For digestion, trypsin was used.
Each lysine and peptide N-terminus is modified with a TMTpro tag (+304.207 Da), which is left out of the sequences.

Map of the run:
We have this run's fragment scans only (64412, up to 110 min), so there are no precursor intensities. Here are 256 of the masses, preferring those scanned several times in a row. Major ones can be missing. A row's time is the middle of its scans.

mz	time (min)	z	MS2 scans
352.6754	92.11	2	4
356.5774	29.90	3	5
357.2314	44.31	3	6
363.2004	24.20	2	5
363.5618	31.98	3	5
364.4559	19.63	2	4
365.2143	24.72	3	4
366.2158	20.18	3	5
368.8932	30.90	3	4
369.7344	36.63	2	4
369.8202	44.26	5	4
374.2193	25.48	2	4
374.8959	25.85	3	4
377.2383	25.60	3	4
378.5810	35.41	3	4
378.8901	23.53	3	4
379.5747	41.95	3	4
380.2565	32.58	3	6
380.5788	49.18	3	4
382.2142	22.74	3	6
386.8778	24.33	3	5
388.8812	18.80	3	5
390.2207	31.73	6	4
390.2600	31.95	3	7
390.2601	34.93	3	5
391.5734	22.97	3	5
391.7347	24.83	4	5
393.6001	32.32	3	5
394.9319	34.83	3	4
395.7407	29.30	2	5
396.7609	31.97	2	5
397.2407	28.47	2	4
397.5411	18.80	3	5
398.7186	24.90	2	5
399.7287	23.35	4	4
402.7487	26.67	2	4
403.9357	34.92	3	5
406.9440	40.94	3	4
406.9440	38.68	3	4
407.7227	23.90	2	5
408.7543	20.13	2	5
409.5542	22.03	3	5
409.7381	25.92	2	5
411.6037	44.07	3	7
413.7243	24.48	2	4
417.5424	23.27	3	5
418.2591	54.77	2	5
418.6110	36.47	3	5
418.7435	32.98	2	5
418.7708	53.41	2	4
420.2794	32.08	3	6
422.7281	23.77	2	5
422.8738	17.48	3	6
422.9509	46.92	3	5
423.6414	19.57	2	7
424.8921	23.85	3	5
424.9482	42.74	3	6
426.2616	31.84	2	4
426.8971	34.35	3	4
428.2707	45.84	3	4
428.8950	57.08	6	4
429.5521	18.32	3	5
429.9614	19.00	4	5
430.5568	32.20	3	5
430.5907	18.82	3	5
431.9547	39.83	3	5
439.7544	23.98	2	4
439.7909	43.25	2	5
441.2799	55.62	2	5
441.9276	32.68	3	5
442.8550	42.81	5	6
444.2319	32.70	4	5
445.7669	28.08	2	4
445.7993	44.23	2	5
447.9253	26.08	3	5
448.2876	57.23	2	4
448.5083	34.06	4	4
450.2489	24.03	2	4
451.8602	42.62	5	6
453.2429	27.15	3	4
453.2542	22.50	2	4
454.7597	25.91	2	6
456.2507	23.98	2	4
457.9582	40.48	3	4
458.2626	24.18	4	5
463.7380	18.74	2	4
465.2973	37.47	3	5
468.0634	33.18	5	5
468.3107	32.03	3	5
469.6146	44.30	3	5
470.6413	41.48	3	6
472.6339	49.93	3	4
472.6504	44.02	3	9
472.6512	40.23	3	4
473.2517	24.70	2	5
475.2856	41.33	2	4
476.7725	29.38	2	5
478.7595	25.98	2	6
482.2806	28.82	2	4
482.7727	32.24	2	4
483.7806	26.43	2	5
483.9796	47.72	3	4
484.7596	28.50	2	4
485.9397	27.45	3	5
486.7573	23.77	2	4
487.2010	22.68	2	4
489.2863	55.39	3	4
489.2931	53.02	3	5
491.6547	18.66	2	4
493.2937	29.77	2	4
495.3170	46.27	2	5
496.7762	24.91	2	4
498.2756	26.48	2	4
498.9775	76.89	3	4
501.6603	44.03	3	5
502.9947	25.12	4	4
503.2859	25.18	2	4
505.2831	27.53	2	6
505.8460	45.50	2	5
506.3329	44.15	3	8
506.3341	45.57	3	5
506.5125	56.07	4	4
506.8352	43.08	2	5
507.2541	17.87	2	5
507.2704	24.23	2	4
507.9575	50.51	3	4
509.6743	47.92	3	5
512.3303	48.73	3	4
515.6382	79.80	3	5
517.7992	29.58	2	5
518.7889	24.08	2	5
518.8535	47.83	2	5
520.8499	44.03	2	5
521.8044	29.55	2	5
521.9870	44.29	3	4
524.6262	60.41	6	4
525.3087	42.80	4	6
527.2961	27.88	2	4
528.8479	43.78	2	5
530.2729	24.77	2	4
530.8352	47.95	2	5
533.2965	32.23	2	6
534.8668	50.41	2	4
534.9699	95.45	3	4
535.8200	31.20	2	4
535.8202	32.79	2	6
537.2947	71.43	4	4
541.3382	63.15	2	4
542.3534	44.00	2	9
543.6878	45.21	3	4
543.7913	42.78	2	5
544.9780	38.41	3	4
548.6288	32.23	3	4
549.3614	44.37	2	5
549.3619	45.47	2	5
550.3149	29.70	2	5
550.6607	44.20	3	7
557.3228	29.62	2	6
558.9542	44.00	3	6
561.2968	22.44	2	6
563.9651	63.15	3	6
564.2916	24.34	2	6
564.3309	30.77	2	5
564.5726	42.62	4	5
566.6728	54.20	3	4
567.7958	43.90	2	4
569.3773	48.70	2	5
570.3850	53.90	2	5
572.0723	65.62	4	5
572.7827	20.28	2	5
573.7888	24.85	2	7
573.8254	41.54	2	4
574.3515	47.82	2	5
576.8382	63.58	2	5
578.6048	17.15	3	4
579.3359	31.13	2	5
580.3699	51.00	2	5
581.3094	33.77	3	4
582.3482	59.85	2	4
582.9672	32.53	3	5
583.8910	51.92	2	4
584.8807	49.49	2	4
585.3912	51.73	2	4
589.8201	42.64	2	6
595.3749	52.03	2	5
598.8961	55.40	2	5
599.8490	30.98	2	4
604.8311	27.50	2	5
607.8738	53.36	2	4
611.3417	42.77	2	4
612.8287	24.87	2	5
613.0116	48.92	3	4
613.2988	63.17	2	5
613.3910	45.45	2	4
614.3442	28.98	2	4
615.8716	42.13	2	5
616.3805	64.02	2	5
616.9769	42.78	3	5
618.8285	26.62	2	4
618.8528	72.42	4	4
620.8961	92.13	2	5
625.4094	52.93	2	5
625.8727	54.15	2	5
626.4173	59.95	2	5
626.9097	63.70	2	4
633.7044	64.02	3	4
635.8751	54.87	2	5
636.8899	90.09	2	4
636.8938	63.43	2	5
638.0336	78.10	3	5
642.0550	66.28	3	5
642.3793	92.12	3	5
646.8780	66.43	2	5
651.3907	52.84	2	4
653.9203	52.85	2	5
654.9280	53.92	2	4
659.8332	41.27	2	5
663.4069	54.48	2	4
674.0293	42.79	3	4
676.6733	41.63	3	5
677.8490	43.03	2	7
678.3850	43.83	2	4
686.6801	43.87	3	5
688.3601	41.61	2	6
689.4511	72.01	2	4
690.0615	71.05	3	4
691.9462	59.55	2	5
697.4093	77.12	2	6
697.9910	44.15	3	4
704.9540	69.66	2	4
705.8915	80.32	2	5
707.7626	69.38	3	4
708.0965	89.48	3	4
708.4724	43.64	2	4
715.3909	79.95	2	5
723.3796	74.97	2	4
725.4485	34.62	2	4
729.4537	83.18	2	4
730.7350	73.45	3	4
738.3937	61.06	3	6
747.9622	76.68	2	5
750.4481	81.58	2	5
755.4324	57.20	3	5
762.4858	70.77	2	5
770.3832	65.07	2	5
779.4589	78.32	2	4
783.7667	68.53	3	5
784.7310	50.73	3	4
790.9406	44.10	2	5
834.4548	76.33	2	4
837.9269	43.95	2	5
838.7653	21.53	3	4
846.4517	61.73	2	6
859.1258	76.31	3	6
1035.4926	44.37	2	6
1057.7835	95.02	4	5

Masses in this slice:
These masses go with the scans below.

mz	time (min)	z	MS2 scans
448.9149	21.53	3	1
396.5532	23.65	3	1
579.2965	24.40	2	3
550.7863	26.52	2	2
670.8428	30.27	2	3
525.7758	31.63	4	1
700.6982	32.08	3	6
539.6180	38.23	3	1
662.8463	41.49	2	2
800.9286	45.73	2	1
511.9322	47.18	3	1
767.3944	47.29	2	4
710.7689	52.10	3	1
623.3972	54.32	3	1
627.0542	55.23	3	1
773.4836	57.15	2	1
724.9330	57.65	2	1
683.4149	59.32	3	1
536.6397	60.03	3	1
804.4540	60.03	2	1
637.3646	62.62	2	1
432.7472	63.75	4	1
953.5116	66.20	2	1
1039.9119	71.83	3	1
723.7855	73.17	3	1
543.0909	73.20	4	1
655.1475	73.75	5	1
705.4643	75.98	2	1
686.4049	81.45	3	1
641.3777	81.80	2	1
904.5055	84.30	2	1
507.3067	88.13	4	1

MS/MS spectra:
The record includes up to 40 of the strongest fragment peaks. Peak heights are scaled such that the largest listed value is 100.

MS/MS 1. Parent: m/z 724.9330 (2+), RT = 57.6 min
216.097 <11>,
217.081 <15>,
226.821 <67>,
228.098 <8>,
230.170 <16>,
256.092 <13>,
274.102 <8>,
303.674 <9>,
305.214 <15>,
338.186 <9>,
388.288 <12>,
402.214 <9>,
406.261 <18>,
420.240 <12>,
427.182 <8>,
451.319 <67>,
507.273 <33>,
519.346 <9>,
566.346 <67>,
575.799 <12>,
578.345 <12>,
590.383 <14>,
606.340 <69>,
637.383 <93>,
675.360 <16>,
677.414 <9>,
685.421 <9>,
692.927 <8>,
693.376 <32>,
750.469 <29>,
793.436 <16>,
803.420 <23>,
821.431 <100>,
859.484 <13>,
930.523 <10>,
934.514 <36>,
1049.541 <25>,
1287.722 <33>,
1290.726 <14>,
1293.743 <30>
Proposed sequence: TLASSSFK
ID confidence: 90%
Not ruled out: none in contention
Peak labels:
305.214 → intact tag
406.261 → b1
451.319 → y1
519.346 → b2
590.383 → b3
677.414 → b4
685.421 → y3
859.484 → y5
930.523 → y6
Likely co-fragmented peptide: DSVSQIDTGSEIADK, charge 3, m/z 725.05; its peaks: b2 507.273, y2 566.346, b3 606.340, y3 637.383, b4 693.376, y4 750.469, b5 821.431, b6 934.514, b7 1049.541

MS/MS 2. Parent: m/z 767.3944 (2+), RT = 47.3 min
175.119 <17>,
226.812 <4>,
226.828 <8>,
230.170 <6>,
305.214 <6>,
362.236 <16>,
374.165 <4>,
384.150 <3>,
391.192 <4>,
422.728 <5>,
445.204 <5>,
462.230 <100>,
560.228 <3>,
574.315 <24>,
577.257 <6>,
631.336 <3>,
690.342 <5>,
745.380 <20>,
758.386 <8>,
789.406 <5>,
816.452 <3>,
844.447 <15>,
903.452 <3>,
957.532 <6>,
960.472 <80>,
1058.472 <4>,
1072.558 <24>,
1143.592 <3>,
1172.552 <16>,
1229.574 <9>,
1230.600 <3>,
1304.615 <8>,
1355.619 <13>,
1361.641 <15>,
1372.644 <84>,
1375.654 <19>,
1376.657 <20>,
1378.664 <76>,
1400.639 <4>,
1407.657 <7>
Proposed sequence: GPDGNVLDASER
ID confidence: 99%
Not ruled out: none in contention
Peak labels:
175.119 → y1
305.214 → intact tag
362.236 → b1
374.165 → y3-NH3
384.150 → internal PDGN
391.192 → y3
445.204 → y4-NH3
462.230 → y4
560.228 → y5-NH3
574.315 → b3
577.257 → y5
631.336 → b4
690.342 → y6
745.380 → b5
758.386 → precursor-H2O++
789.406 → y7
816.452 → a6
844.447 → b6
903.452 → y8
957.532 → b7
960.472 → y9
1058.472 → y10-NH3
1072.558 → b8
1143.592 → b9
1172.552 → y11

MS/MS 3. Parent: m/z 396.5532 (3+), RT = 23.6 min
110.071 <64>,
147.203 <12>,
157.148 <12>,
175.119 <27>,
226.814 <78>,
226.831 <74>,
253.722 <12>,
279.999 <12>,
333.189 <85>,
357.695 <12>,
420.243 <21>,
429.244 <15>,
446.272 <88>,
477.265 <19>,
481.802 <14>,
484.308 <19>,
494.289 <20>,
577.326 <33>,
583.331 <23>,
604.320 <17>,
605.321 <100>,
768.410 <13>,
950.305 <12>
Proposed sequence: DGQHIGTR
ID confidence: 99%
Not ruled out: none in contention
Peak labels:
110.071 → immonium H
175.119 → y1
333.189 → y3
420.243 → b1
429.244 → y4-NH3
446.272 → y4
477.265 → b2
577.326 → a3
583.331 → y5
605.321 → b3
768.410 → y7

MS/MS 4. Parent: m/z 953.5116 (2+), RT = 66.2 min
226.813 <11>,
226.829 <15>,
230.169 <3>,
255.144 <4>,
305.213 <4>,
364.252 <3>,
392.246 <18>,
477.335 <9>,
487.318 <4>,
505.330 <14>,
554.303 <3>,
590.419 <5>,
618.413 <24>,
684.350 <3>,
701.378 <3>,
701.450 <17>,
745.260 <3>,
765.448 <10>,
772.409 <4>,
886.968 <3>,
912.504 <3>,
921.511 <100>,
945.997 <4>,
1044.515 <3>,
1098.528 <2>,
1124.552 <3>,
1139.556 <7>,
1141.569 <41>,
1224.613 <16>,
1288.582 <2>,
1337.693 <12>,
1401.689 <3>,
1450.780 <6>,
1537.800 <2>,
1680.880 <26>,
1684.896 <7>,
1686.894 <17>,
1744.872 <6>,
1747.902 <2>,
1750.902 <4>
Proposed sequence: SILM[+15.9949]PGGGTAFGPQPR
ID confidence: 99%
Not ruled out: none in contention
Peak labels:
255.144 → y2-NH3
305.213 → intact tag
364.252 → a1
392.246 → b1
477.335 → a2
487.318 → b2-H2O
505.330 → b2
554.303 → y5
590.419 → a3
618.413 → b3
684.350 → y6-NH3
701.378 → y6
701.450 → b4-CH4SO
765.448 → b4
772.409 → y7
921.511 → precursor-CH4SO++
1044.515 → y11
1124.552 → y12-NH3
1141.569 → y12
1224.613 → y13-CH4SO
1337.693 → y14-CH4SO
1401.689 → y14
1450.780 → y15-CH4SO

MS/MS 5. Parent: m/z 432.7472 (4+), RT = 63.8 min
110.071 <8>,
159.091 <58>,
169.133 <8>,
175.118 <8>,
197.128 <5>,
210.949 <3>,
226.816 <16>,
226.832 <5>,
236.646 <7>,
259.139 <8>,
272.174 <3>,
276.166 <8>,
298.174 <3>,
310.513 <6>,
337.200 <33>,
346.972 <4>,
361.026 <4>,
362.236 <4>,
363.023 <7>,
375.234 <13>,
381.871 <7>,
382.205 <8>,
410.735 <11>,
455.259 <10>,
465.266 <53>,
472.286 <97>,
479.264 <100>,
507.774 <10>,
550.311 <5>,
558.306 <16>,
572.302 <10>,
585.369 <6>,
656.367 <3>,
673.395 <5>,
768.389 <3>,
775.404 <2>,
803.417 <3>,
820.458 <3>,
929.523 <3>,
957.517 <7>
Proposed sequence: RPDFHWIPVTR
ID confidence: 99%
Not ruled out: none in contention
Peak labels:
110.071 → immonium H
159.091 → immonium W
169.133 → internal PV-CO
175.118 → y1
197.128 → internal PV
236.646 → y4++
259.139 → y2-NH3
276.166 → y2
298.174 → internal PVT
337.200 → b3++
375.234 → y3
381.871 → b6+++
382.205 → b6+++ isotope
410.735 → b4++
455.259 → y4-NH3
472.286 → y4
479.264 → b5++
572.302 → b6++
585.369 → y5
656.367 → b3-NH3
673.395 → b3
820.458 → b4
929.523 → a5
957.517 → b5

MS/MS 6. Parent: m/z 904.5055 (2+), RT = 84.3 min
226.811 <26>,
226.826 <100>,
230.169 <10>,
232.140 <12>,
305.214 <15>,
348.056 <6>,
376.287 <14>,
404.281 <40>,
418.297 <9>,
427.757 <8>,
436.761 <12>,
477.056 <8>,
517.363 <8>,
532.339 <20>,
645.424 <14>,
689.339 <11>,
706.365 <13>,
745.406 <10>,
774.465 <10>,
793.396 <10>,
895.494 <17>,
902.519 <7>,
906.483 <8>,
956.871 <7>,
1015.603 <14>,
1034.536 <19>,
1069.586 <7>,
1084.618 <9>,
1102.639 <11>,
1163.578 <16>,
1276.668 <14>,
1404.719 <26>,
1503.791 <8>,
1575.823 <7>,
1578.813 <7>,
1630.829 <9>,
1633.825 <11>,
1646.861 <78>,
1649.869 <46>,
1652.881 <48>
Proposed sequence: VQIEQLSPTFWR
ID confidence: 99%
Not ruled out: none in contention
Peak labels:
305.214 → intact tag
376.287 → a1
404.281 → b1
532.339 → b2
645.424 → b3
689.339 → y5-NH3
706.365 → y5
774.465 → b4
793.396 → y6
895.494 → precursor-H2O++
902.519 → b5
906.483 → y7
1015.603 → b6
1034.536 → y8
1084.618 → b7-H2O
1102.639 → b7
1163.578 → y9
1276.668 → y10
1404.719 → y11

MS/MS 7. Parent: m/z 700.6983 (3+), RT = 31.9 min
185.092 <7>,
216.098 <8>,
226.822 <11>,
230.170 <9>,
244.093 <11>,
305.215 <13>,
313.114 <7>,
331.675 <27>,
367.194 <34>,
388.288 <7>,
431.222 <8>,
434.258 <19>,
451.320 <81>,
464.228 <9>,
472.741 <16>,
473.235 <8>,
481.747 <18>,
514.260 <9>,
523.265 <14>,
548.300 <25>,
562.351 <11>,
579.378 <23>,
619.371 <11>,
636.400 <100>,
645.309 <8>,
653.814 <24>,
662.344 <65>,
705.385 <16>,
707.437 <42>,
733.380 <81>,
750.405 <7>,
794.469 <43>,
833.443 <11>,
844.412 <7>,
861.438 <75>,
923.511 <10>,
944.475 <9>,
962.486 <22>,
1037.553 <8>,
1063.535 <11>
Proposed sequence: ENNAQTTNESAGQK
ID confidence: 99%
Not ruled out: none in contention
Peak labels:
216.098 → internal TN
244.093 → internal NE
305.215 → intact tag
434.258 → b1
451.320 → y1
548.300 → b2
562.351 → y2-NH3
579.378 → y2
619.371 → y3-NH3
636.400 → y3
662.344 → b3
705.385 → a4
707.437 → y4
733.380 → b4
794.469 → y5
833.443 → a5
844.412 → b5-NH3
861.438 → b5
923.511 → y6
944.475 → b6-H2O
962.486 → b6
1037.553 → y7
1063.535 → b7

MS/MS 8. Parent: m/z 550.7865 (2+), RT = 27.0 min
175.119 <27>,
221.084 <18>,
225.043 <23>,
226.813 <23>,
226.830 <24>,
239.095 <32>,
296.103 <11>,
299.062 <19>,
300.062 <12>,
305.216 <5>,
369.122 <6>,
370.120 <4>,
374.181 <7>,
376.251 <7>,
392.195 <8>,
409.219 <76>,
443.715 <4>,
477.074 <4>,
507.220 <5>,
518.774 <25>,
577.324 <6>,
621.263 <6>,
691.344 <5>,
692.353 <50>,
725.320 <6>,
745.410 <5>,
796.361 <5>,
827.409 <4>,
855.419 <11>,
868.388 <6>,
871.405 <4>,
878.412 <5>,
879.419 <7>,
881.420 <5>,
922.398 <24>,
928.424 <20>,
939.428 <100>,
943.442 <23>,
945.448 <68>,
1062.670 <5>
Proposed sequence: ASNDYAR
ID confidence: 95%
Not ruled out: none in contention
Peak labels:
175.119 → y1
305.216 → intact tag
376.251 → b1
392.195 → y3-NH3
409.219 → y3
507.220 → y4-NH3
577.324 → b3
621.263 → y5-NH3
692.353 → b4
725.320 → y6
855.419 → b5

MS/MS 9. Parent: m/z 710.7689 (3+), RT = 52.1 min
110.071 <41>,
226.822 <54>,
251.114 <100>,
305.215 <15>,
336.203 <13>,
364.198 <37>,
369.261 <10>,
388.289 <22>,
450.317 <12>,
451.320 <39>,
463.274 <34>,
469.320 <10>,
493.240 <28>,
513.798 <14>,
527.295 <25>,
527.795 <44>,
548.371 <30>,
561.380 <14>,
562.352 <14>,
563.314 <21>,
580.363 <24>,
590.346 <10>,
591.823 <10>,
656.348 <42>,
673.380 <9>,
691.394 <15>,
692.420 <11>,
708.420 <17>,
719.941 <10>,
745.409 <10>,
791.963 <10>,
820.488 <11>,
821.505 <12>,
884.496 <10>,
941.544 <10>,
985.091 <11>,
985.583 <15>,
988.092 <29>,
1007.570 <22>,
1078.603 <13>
Proposed sequence: KVTIATESGSPK
ID confidence: 99%
Not ruled out: none in contention
Peak labels:
305.215 → intact tag
369.261 → b1++
451.320 → y1
469.320 → b3++
548.371 → y2
561.380 → b5++
692.420 → y4
719.941 → b8++
791.963 → b10++

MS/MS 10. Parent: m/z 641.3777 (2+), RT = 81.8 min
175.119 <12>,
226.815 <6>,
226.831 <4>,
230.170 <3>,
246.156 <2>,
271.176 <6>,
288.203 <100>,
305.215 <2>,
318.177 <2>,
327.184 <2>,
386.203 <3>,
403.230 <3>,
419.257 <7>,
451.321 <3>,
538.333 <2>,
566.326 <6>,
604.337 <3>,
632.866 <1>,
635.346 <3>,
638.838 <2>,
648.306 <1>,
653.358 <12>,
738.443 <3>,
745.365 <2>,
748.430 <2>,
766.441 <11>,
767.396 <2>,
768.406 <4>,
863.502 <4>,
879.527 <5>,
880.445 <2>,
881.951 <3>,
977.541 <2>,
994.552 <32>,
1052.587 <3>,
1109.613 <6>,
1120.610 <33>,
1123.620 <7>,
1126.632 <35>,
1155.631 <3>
Proposed sequence: NFSILDLR
ID confidence: 99%
Not ruled out: none in contention
Peak labels:
175.119 → y1
271.176 → y2-NH3
288.203 → y2
305.215 → intact tag
386.203 → y3-NH3
403.230 → y3
419.257 → b1
538.333 → a2
566.326 → b2
632.866 → precursor-NH3++
635.346 → b3-H2O
653.358 → b3
738.443 → a4
748.430 → b4-H2O
766.441 → b4
863.502 → y7
879.527 → b5
994.552 → b6

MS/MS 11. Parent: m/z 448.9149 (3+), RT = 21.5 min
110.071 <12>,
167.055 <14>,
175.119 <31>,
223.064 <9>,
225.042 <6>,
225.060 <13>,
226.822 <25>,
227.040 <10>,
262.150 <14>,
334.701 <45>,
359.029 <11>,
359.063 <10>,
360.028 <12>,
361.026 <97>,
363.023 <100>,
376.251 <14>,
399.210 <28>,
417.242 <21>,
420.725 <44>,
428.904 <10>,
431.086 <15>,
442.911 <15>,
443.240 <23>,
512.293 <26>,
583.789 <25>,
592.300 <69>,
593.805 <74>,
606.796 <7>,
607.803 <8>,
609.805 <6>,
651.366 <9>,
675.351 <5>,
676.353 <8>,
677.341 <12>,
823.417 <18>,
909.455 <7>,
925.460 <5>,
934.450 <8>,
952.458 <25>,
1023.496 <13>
Proposed sequence: AEGDRLHSR
ID confidence: 99%
Not ruled out: none in contention
Peak labels:
110.071 → immonium H
175.119 → y1
262.150 → y2
334.701 → y5++
376.251 → b1
399.210 → y3
420.725 → y7++
442.911 → precursor-H2O+++
443.240 → precursor-NH3+++
512.293 → y4
651.366 → y5-NH3
677.341 → b4
823.417 → y7-NH3
952.458 → y8-NH3

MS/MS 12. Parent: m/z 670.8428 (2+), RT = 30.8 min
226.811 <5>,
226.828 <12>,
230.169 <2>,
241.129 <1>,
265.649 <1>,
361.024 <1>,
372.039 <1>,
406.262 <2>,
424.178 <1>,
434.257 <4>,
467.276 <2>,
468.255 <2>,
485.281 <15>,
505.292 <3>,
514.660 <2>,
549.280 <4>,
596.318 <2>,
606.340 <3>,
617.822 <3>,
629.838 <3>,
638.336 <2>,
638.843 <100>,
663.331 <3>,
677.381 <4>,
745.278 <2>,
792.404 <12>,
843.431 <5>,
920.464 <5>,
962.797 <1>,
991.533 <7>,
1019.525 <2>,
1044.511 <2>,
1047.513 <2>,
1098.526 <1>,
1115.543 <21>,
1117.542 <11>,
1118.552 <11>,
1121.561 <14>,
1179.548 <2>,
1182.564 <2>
Proposed sequence: EATADQVM[+15.9949]R
ID confidence: 90%
Not ruled out: none in contention
Peak labels:
406.262 → a1
434.257 → b1
485.281 → y4-CH4SO
505.292 → b2
549.280 → y4
606.340 → b3
638.843 → precursor-CH4SO++
677.381 → b4
792.404 → b5
843.431 → y8-CH4SO
920.464 → b6
991.533 → a7
1019.525 → b7

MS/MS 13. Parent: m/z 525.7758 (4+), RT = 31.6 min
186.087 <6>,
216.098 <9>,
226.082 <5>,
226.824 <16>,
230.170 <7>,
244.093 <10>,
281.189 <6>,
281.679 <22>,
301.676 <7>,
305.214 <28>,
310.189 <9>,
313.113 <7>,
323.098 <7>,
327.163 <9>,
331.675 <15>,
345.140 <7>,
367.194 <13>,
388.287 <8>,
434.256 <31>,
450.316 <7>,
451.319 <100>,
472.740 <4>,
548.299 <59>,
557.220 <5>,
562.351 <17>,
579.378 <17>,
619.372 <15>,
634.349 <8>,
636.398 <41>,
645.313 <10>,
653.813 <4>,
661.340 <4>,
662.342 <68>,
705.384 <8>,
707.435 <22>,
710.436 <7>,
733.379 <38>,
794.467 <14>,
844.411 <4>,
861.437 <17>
Same neutral mass as scan 7, in a different charge state and at about the same time. Shared peaks include that scan's b3, b4, b5, y1, y2, y3, y4 and y5.
Proposed sequence: ENNAQTTNESAGQK
ID confidence: 99%
Not ruled out: none in contention
Peak labels:
186.087 → internal NA
216.098 → internal TN
226.082 → internal NE-H2O
244.093 → internal NE
281.679 → y2-NH3++
305.214 → intact tag
310.189 → y3-NH3++
345.140 → internal TNE
434.256 → b1
451.319 → y1
548.299 → b2
562.351 → y2-NH3
579.378 → y2
619.372 → y3-NH3
634.349 → a3
636.398 → y3
645.313 → b3-NH3
662.342 → b3
705.384 → a4
707.435 → y4
733.379 → b4
794.467 → y5
844.411 → b5-NH3
861.437 → b5

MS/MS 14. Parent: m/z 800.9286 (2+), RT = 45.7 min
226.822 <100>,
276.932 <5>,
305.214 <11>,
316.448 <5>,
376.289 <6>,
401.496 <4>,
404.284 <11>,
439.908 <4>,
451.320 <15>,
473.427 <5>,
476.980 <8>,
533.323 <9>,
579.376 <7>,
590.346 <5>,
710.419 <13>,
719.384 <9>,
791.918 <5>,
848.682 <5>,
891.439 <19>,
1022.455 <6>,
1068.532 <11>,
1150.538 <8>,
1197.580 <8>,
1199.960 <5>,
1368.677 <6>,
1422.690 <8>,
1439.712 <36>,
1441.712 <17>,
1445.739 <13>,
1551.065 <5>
Proposed sequence: VEGEGDMQK
ID confidence: 99%
Not ruled out: none in contention
Peak labels:
305.214 → intact tag
376.289 → a1
404.284 → b1
451.320 → y1
533.323 → b2
579.376 → y2
590.346 → b3
710.419 → y3
719.384 → b4
791.918 → precursor-H2O++
891.439 → b6
1068.532 → y7
1150.538 → b8
1197.580 → y8

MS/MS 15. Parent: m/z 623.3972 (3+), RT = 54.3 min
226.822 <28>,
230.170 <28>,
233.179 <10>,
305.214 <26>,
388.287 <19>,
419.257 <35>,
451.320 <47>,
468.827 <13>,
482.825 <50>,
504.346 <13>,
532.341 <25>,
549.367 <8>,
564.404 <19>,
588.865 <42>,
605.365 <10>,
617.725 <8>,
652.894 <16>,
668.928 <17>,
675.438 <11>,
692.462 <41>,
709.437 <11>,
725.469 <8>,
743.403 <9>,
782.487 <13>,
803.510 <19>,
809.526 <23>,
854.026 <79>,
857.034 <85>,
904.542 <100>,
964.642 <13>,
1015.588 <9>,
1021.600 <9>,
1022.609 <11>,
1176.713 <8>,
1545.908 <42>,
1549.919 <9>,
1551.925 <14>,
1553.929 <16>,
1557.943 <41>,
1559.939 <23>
Proposed sequence: NIKPDQLK
ID confidence: 99%
Not ruled out: none in contention
Peak labels:
305.214 → intact tag
419.257 → b1
451.320 → y1
482.825 → b3++
504.346 → a2
532.341 → b2
564.404 → y2
588.865 → b5++
617.725 → precursor-NH3+++
652.894 → b6++
668.928 → y6++
675.438 → y3-NH3
692.462 → y3
709.437 → b7++
725.469 → y7++
904.542 → y5
964.642 → b3
1176.713 → b5

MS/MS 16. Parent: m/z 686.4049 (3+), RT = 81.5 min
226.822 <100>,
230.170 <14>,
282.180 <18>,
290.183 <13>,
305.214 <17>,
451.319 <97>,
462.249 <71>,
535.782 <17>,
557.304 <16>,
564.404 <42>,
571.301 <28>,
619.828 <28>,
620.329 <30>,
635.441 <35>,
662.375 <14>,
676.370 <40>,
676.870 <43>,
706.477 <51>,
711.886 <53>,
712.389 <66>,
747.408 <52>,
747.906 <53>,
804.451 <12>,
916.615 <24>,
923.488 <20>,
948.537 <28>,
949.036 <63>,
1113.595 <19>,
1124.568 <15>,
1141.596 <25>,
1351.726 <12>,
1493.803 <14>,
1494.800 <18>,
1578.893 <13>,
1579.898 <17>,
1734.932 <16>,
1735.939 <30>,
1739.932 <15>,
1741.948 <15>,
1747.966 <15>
Proposed sequence: AFREDFAPLAAIK
ID confidence: 99%
Not ruled out: none in contention
Peak labels:
282.180 → internal APL
305.214 → intact tag
451.319 → y1
462.249 → b5++
535.782 → b6++
564.404 → y2
571.301 → b7++
619.828 → b8++
620.329 → b8++ isotope
635.441 → y3
676.370 → b9++
676.870 → b9++ isotope
706.477 → y4
711.886 → b10++
712.389 → b10++ isotope
747.408 → b11++
747.906 → b11++ isotope
916.615 → y6
923.488 → b5
1113.595 → a7
1124.568 → b7-NH3
1141.596 → b7
1351.726 → b9
1493.803 → b11
1494.800 → b11 isotope

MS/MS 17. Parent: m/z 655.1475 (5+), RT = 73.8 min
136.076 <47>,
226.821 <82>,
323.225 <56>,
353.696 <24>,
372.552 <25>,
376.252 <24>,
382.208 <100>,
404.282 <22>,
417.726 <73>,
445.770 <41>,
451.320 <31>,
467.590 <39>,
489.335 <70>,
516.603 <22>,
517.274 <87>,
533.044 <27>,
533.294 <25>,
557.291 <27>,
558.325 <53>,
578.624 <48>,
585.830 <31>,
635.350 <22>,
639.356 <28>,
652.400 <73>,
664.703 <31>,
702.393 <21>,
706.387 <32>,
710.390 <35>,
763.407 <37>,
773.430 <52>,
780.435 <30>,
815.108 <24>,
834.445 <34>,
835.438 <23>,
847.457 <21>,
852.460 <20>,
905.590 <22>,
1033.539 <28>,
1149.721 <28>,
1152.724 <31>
Proposed sequence: unassigned

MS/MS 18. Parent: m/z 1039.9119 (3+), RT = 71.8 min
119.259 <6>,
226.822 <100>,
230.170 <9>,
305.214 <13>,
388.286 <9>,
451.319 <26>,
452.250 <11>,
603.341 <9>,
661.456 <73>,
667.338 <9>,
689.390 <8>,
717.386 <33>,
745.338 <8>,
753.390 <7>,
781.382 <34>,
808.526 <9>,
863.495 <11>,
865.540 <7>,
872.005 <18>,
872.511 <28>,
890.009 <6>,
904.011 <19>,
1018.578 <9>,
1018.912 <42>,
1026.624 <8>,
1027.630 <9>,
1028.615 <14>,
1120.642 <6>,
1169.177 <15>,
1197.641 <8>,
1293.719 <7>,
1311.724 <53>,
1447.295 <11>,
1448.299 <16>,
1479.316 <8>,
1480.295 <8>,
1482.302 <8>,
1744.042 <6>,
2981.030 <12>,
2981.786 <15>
Proposed sequence: M[+15.9949]TNNPPSAQIKPGEYGFPLK
ID confidence: 99%
Not ruled out: none in contention
Peak labels:
305.214 → intact tag
451.319 → y1
452.250 → b1
603.341 → b3-CH4SO
661.456 → y3
667.338 → b3
717.386 → b4-CH4SO
753.390 → a4
781.382 → b4
808.526 → y4
865.540 → y5
872.511 → y10++
904.011 → b11++
1018.578 → precursor-CH4SO+++
1028.615 → y6
1120.642 → y15++
1169.177 → y16++
1197.641 → y8-NH3
1293.719 → y9-H2O
1311.724 → y9
1744.042 → y10

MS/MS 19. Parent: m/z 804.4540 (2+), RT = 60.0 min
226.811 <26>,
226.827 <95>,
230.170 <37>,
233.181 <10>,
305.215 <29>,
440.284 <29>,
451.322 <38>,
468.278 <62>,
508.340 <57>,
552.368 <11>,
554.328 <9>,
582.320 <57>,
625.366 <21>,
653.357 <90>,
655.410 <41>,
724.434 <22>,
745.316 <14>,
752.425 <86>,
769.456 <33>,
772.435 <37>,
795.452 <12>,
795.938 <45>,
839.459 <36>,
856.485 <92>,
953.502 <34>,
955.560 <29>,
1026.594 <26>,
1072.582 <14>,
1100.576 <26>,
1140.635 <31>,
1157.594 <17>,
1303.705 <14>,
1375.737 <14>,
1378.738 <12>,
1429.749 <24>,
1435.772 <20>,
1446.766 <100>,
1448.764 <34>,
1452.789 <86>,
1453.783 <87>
Proposed sequence: YNAVSNFGK
ID confidence: 99%
Not ruled out: none in contention
Peak labels:
305.215 → intact tag
440.284 → a1
451.322 → y1
468.278 → b1
508.340 → y2
554.328 → a2
582.320 → b2
625.366 → a3
653.357 → b3
655.410 → y3
724.434 → a4
752.425 → b4
769.456 → y4
795.452 → precursor-H2O++
795.938 → precursor-NH3++
839.459 → b5
856.485 → y5
953.502 → b6
955.560 → y6
1026.594 → y7
1072.582 → a7
1100.576 → b7
1140.635 → y8
1157.594 → b8

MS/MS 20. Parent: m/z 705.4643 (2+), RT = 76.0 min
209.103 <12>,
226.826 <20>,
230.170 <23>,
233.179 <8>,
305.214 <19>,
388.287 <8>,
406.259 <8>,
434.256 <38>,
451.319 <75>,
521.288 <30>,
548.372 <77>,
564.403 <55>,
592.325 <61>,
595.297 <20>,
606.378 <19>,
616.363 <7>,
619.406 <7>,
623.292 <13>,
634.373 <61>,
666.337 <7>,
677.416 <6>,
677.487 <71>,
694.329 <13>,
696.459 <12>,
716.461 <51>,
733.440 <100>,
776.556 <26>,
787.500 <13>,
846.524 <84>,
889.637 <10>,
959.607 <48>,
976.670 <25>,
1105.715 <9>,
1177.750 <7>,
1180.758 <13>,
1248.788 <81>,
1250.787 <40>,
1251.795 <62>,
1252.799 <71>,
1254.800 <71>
Proposed sequence: ESLVLLK
ID confidence: 99%
Not ruled out: none in contention
Peak labels:
305.214 → intact tag
406.259 → a1
434.256 → b1
451.319 → y1
521.288 → b2
564.403 → y2
606.378 → a3
616.363 → b3-H2O
634.373 → b3
677.487 → y3
696.459 → precursor-H2O++
733.440 → b4
776.556 → y4
846.524 → b5
889.637 → y5
959.607 → b6
976.670 → y6

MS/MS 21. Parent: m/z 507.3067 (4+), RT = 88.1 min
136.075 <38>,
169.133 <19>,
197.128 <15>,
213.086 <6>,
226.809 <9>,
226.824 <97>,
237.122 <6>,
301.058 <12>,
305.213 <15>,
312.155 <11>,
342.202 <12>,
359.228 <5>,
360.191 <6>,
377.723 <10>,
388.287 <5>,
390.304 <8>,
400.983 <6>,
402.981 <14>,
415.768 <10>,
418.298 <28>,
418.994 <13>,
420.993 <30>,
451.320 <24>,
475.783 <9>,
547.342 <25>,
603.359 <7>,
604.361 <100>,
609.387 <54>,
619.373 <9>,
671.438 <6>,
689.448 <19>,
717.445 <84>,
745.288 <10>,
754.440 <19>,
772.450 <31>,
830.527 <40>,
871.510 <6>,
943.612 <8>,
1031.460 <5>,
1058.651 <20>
Proposed sequence: LEGILLDPVYTGK
ID confidence: 99%
Not ruled out: none in contention
Peak labels:
136.075 → immonium Y
169.133 → internal PV-CO
197.128 → internal PV
213.086 → internal DP
305.213 → intact tag
312.155 → internal DPV
342.202 → internal LLD
360.191 → internal PVY
377.723 → y4-H2O++
390.304 → a1
402.981 → y12++++
418.298 → b1
451.320 → y1
475.783 → y6-H2O++
547.342 → b2
604.361 → b3
609.387 → y3
689.448 → a4
717.445 → b4
754.440 → y4-H2O
772.450 → y4
830.527 → b5
871.510 → y5
943.612 → b6

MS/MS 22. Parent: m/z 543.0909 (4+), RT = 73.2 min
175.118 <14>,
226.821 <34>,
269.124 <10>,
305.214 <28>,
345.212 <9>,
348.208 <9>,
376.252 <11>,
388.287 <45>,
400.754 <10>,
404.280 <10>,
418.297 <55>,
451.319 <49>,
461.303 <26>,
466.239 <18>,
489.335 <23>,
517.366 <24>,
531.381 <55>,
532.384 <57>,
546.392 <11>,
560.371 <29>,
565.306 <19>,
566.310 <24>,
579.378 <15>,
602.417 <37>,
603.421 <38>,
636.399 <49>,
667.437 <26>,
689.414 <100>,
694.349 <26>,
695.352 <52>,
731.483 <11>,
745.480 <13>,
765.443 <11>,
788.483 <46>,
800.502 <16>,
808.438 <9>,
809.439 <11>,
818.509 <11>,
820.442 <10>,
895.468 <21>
Proposed sequence: ALAEVIKAEGGAK
ID confidence: 99%
Not ruled out: none in contention
Peak labels:
305.214 → intact tag
376.252 → b1
451.319 → y1
489.335 → b2
560.371 → b3
579.378 → y3
636.399 → y4
667.437 → b7++
689.414 → b4
765.443 → y5
788.483 → b5
Likely co-fragmented peptide: ILAQSIEVYQR, charge 3, m/z 541.98; its peaks: y1 175.118, y3 466.239, b2 531.381, y4 565.306, b3 602.417, y5 694.349

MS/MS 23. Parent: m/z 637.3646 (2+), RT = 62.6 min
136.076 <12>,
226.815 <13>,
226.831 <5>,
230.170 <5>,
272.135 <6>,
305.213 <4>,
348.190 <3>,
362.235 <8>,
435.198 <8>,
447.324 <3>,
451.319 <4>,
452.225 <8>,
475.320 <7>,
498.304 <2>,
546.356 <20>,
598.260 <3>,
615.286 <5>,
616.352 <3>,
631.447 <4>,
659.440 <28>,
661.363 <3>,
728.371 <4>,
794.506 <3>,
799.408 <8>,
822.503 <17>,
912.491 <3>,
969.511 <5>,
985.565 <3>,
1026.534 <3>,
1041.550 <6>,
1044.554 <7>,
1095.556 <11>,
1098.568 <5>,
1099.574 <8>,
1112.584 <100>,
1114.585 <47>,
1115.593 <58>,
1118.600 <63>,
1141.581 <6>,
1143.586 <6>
Proposed sequence: GIALYYGGR
ID confidence: 99%
Not ruled out: none in contention
Peak labels:
136.076 → immonium Y
272.135 → y3-NH3
305.213 → intact tag
348.190 → internal ALY
362.235 → b1
435.198 → y4-NH3
447.324 → a2
452.225 → y4
475.320 → b2
546.356 → b3
598.260 → y5-NH3
615.286 → y5
631.447 → a4
659.440 → b4
728.371 → y6
794.506 → a5
799.408 → y7
822.503 → b5
912.491 → y8
985.565 → b6

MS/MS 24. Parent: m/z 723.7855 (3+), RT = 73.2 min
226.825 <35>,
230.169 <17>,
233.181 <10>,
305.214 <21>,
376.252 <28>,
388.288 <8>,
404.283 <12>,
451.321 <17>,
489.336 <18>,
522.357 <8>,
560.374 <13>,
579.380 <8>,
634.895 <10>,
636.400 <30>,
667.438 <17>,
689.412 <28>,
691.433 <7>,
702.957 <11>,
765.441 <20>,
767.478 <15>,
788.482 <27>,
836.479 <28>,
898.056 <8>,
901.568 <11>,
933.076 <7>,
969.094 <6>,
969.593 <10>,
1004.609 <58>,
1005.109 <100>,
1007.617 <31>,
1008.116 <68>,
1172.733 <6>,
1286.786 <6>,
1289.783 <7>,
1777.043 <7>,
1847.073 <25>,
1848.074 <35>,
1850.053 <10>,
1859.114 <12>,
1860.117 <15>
Same neutral mass as scan 22, in a different charge state and at about the same time. The peaks in common include that scan's b3, b4, b5, b7++, y1, y3, y4 and y5.
Proposed sequence: ALAEVIKAEGGAK
ID confidence: 99%
Not ruled out: none in contention
Peak labels:
305.214 → intact tag
376.252 → b1
451.321 → y1
489.336 → b2
522.357 → y2
560.374 → b3
579.380 → y3
634.895 → y7++
636.400 → y4
667.438 → b7++
689.412 → b4
691.433 → y8++
702.957 → b8++
765.441 → y5
767.478 → b9++
788.482 → b5
836.479 → y6
901.568 → b6

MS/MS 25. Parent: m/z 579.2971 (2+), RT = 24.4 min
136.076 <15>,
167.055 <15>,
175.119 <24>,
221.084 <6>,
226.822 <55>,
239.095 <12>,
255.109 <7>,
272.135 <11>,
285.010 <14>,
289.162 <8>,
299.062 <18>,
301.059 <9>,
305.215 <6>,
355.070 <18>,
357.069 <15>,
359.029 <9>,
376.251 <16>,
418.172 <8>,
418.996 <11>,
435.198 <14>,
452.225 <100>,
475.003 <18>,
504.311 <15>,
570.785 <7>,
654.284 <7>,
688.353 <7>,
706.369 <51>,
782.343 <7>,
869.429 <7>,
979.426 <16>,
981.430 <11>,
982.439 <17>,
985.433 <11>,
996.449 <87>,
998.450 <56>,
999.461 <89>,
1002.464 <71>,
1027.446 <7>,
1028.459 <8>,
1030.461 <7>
Proposed sequence: AQSDYNR
ID confidence: 99%
Not ruled out: none in contention
Peak labels:
136.076 → immonium Y
175.119 → y1
272.135 → y2-NH3
289.162 → y2
305.215 → intact tag
376.251 → b1
435.198 → y3-NH3
452.225 → y3
504.311 → b2
570.785 → precursor-NH3++
654.284 → y5
688.353 → b4-H2O
706.369 → b4
782.343 → y6
869.429 → b5

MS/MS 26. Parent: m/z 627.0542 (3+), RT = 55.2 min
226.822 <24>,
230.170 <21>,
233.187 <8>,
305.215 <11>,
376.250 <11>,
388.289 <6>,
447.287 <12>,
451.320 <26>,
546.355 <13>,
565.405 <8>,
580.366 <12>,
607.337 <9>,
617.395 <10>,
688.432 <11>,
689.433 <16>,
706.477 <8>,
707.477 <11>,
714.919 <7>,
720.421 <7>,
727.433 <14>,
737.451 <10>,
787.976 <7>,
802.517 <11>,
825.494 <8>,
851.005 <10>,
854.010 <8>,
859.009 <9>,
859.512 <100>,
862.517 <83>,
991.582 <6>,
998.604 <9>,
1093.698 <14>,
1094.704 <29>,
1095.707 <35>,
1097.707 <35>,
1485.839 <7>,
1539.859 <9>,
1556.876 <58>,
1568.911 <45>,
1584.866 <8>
Proposed sequence: TSNIKFEK
ID confidence: 90%
Not ruled out: none in contention
Peak labels:
305.215 → intact tag
451.320 → y1
580.366 → y2
607.337 → b3
714.919 → b7++
720.421 → b4
727.433 → y3
737.451 → y7++
Likely co-fragmented peptide: AAVAAIK, charge 2, m/z 626.42; its peaks: b2 447.287, b3 546.355, b4 617.395, b5 688.432, y4 706.477

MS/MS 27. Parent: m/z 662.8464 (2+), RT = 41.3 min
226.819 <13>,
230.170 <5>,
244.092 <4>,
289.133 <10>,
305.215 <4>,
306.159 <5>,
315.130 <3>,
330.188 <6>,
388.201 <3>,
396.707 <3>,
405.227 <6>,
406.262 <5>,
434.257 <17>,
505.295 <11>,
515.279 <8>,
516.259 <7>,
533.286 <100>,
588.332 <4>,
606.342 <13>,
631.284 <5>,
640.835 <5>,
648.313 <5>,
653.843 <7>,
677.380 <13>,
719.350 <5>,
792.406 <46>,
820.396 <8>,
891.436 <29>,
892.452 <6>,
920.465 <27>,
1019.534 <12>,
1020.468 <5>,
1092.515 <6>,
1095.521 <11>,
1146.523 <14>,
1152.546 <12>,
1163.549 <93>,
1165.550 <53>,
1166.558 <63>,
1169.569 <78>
Relative to scan 12, the neutral mass is about 15.99 Da lighter. The peaks in common include scan 12's b1, b2, b3, b4, b5, b6 and b7. Shifted by that mass: that scan's y4 to 533.286.
Proposed sequence: EATADQVMR
ID confidence: 99%
Not ruled out: none in contention
Peak labels:
244.092 → internal DQ
289.133 → y2-NH3
305.215 → intact tag
306.159 → y2
315.130 → internal ADQ
388.201 → y3-NH3
405.227 → y3
406.262 → a1
434.257 → b1
505.295 → b2
515.279 → y4-H2O
516.259 → y4-NH3
533.286 → y4
588.332 → b3-H2O
606.342 → b3
631.284 → y5-NH3
648.313 → y5
653.843 → precursor-H2O++
677.380 → b4
719.350 → y6
792.406 → b5
820.396 → y7
891.436 → y8
920.465 → b6
1019.534 → b7

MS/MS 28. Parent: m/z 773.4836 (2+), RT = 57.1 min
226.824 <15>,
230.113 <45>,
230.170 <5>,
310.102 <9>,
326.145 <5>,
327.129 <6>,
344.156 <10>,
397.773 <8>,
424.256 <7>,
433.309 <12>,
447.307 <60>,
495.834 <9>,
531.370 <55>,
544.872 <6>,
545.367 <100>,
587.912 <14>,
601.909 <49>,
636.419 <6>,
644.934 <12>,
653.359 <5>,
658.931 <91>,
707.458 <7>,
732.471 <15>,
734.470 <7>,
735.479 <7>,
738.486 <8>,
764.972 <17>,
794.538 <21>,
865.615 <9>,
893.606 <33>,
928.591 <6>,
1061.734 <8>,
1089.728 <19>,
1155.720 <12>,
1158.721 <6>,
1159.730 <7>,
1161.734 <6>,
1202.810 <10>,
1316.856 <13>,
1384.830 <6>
Proposed sequence: GKVPVINPN
ID confidence: 99%
Not ruled out: none in contention
Peak labels:
230.113 → y2
326.145 → y3-H2O
327.129 → y3-NH3
344.156 → y3
424.256 → internal PVIN
495.834 → b4++
545.367 → b5++
601.909 → b6++
653.359 → y6
658.931 → b7++
707.458 → b8++
764.972 → precursor-NH3++
794.538 → b2
865.615 → a3
893.606 → b3
1061.734 → a5
1089.728 → b5
1202.810 → b6
1316.856 → b7

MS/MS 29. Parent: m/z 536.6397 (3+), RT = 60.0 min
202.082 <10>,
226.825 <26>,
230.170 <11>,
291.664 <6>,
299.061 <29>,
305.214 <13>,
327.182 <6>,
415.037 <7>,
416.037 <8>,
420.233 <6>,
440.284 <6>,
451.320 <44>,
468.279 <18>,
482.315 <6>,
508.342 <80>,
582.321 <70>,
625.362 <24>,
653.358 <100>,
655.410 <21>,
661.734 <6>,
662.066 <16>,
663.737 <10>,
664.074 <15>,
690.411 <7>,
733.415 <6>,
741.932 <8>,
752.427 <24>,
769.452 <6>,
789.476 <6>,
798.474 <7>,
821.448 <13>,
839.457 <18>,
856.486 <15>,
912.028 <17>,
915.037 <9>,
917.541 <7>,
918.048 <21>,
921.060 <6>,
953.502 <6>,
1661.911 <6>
Same neutral mass as scan 19, in a different charge state and at about the same time. Recurring here: that scan's b4, b5, b6, y1, y2, y3, y4 and y5.
Proposed sequence: YNAVSNFGK
ID confidence: 99%
Not ruled out: none in contention
Peak labels:
202.082 → internal SN
305.214 → intact tag
420.233 → y5-NH3++
440.284 → a1
451.320 → y1
468.279 → b1
508.342 → y2
582.321 → b2
625.362 → a3
653.358 → b3
655.410 → y3
752.427 → b4
769.452 → y4
821.448 → b5-H2O
839.457 → b5
856.486 → y5
953.502 → b6

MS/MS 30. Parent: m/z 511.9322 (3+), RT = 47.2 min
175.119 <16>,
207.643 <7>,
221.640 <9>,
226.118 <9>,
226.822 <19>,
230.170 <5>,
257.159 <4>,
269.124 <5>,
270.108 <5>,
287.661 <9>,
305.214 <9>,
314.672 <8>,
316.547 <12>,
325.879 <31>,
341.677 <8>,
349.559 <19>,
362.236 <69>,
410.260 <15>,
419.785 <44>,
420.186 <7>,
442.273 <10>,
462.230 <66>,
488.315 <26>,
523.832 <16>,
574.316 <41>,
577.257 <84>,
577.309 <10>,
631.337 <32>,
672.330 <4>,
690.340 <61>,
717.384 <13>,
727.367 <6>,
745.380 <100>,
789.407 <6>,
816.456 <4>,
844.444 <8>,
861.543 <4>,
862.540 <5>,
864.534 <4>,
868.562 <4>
The same neutral mass as scan 2, in a different charge state and at about the same time. Shared peaks include that scan's b4, b5, b6, y1, y4, y5, y6 and y7.
Proposed sequence: GPDGNVLDASER
ID confidence: 99%
Not ruled out: none in contention
Peak labels:
175.119 → y1
270.108 → internal PDG
305.214 → intact tag
362.236 → b1
462.230 → y4
574.316 → b3
577.257 → y5
631.337 → b4
672.330 → y6-H2O
690.340 → y6
717.384 → a5
727.367 → b5-H2O
745.380 → b5
789.407 → y7
816.456 → a6
844.444 → b6

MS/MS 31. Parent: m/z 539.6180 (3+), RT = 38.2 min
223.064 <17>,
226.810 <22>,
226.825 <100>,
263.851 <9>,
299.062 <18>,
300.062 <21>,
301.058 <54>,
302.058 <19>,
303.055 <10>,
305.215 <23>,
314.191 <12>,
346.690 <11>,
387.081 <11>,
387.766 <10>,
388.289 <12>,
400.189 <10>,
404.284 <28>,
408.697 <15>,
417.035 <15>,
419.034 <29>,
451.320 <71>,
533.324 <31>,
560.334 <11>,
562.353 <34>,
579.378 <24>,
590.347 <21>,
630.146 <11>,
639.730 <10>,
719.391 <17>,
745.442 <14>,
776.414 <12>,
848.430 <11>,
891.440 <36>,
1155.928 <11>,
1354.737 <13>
Relative to scan 14, the neutral mass is about 15.99 Da heavier. The peaks in common include that scan's b1, b2, b3, b4, b6, y1 and y2.
Proposed sequence: VEGEGDM[+15.9949]QK
ID confidence: 99%
Not ruled out: none in contention
Peak labels:
305.215 → intact tag
404.284 → b1
451.320 → y1
533.324 → b2
562.353 → a3
579.378 → y2
590.347 → b3
719.391 → b4
776.414 → b5
891.440 → b6

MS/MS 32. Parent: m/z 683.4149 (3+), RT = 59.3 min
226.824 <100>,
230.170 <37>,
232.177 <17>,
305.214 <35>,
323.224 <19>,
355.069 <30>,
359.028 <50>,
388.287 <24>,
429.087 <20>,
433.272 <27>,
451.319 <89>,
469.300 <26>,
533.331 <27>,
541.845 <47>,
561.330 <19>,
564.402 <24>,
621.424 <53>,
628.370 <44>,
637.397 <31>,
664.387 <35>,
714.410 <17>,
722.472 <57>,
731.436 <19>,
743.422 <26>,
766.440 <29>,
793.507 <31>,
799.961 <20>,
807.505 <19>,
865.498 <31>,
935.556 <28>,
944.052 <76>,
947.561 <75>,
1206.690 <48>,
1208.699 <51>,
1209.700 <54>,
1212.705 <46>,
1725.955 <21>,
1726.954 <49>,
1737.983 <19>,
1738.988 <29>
Proposed sequence: KAEQW[+3.9949]ATGLK
ID confidence: 90%
Not ruled out: none in contention
Peak labels:
305.214 → intact tag
451.319 → y1
469.300 → b3++
533.331 → b4++
564.402 → y2
621.424 → y3
628.370 → b5++
714.410 → b7++
722.472 → y4
793.507 → y5

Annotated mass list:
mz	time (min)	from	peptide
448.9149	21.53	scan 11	AEGDRLHSR
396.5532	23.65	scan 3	DGQHIGTR
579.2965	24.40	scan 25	AQSDYNR
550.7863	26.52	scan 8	ASNDYAR
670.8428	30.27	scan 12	EATADQVM[+15.9949]R
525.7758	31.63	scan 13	ENNAQTTNESAGQK
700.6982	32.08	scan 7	ENNAQTTNESAGQK
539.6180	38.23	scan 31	VEGEGDM[+15.9949]QK
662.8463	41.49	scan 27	EATADQVMR
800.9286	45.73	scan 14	VEGEGDMQK
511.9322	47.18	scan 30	GPDGNVLDASER
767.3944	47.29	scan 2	GPDGNVLDASER
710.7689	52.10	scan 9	KVTIATESGSPK
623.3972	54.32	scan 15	NIKPDQLK
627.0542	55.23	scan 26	TSNIKFEK
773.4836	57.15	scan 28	GKVPVINPN
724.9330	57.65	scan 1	TLASSSFK
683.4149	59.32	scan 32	KAEQW[+3.9949]ATGLK
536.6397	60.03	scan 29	YNAVSNFGK
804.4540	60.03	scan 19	YNAVSNFGK
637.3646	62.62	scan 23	GIALYYGGR
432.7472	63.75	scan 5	RPDFHWIPVTR
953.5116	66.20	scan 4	SILM[+15.9949]PGGGTAFGPQPR
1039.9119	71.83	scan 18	M[+15.9949]TNNPPSAQIKPGEYGFPLK
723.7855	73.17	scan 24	ALAEVIKAEGGAK
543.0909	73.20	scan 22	ALAEVIKAEGGAK
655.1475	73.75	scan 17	not assigned
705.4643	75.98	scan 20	ESLVLLK
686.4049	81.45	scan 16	AFREDFAPLAAIK
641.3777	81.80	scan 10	NFSILDLR
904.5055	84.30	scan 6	VQIEQLSPTFWR
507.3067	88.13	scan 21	LEGILLDPVYTGK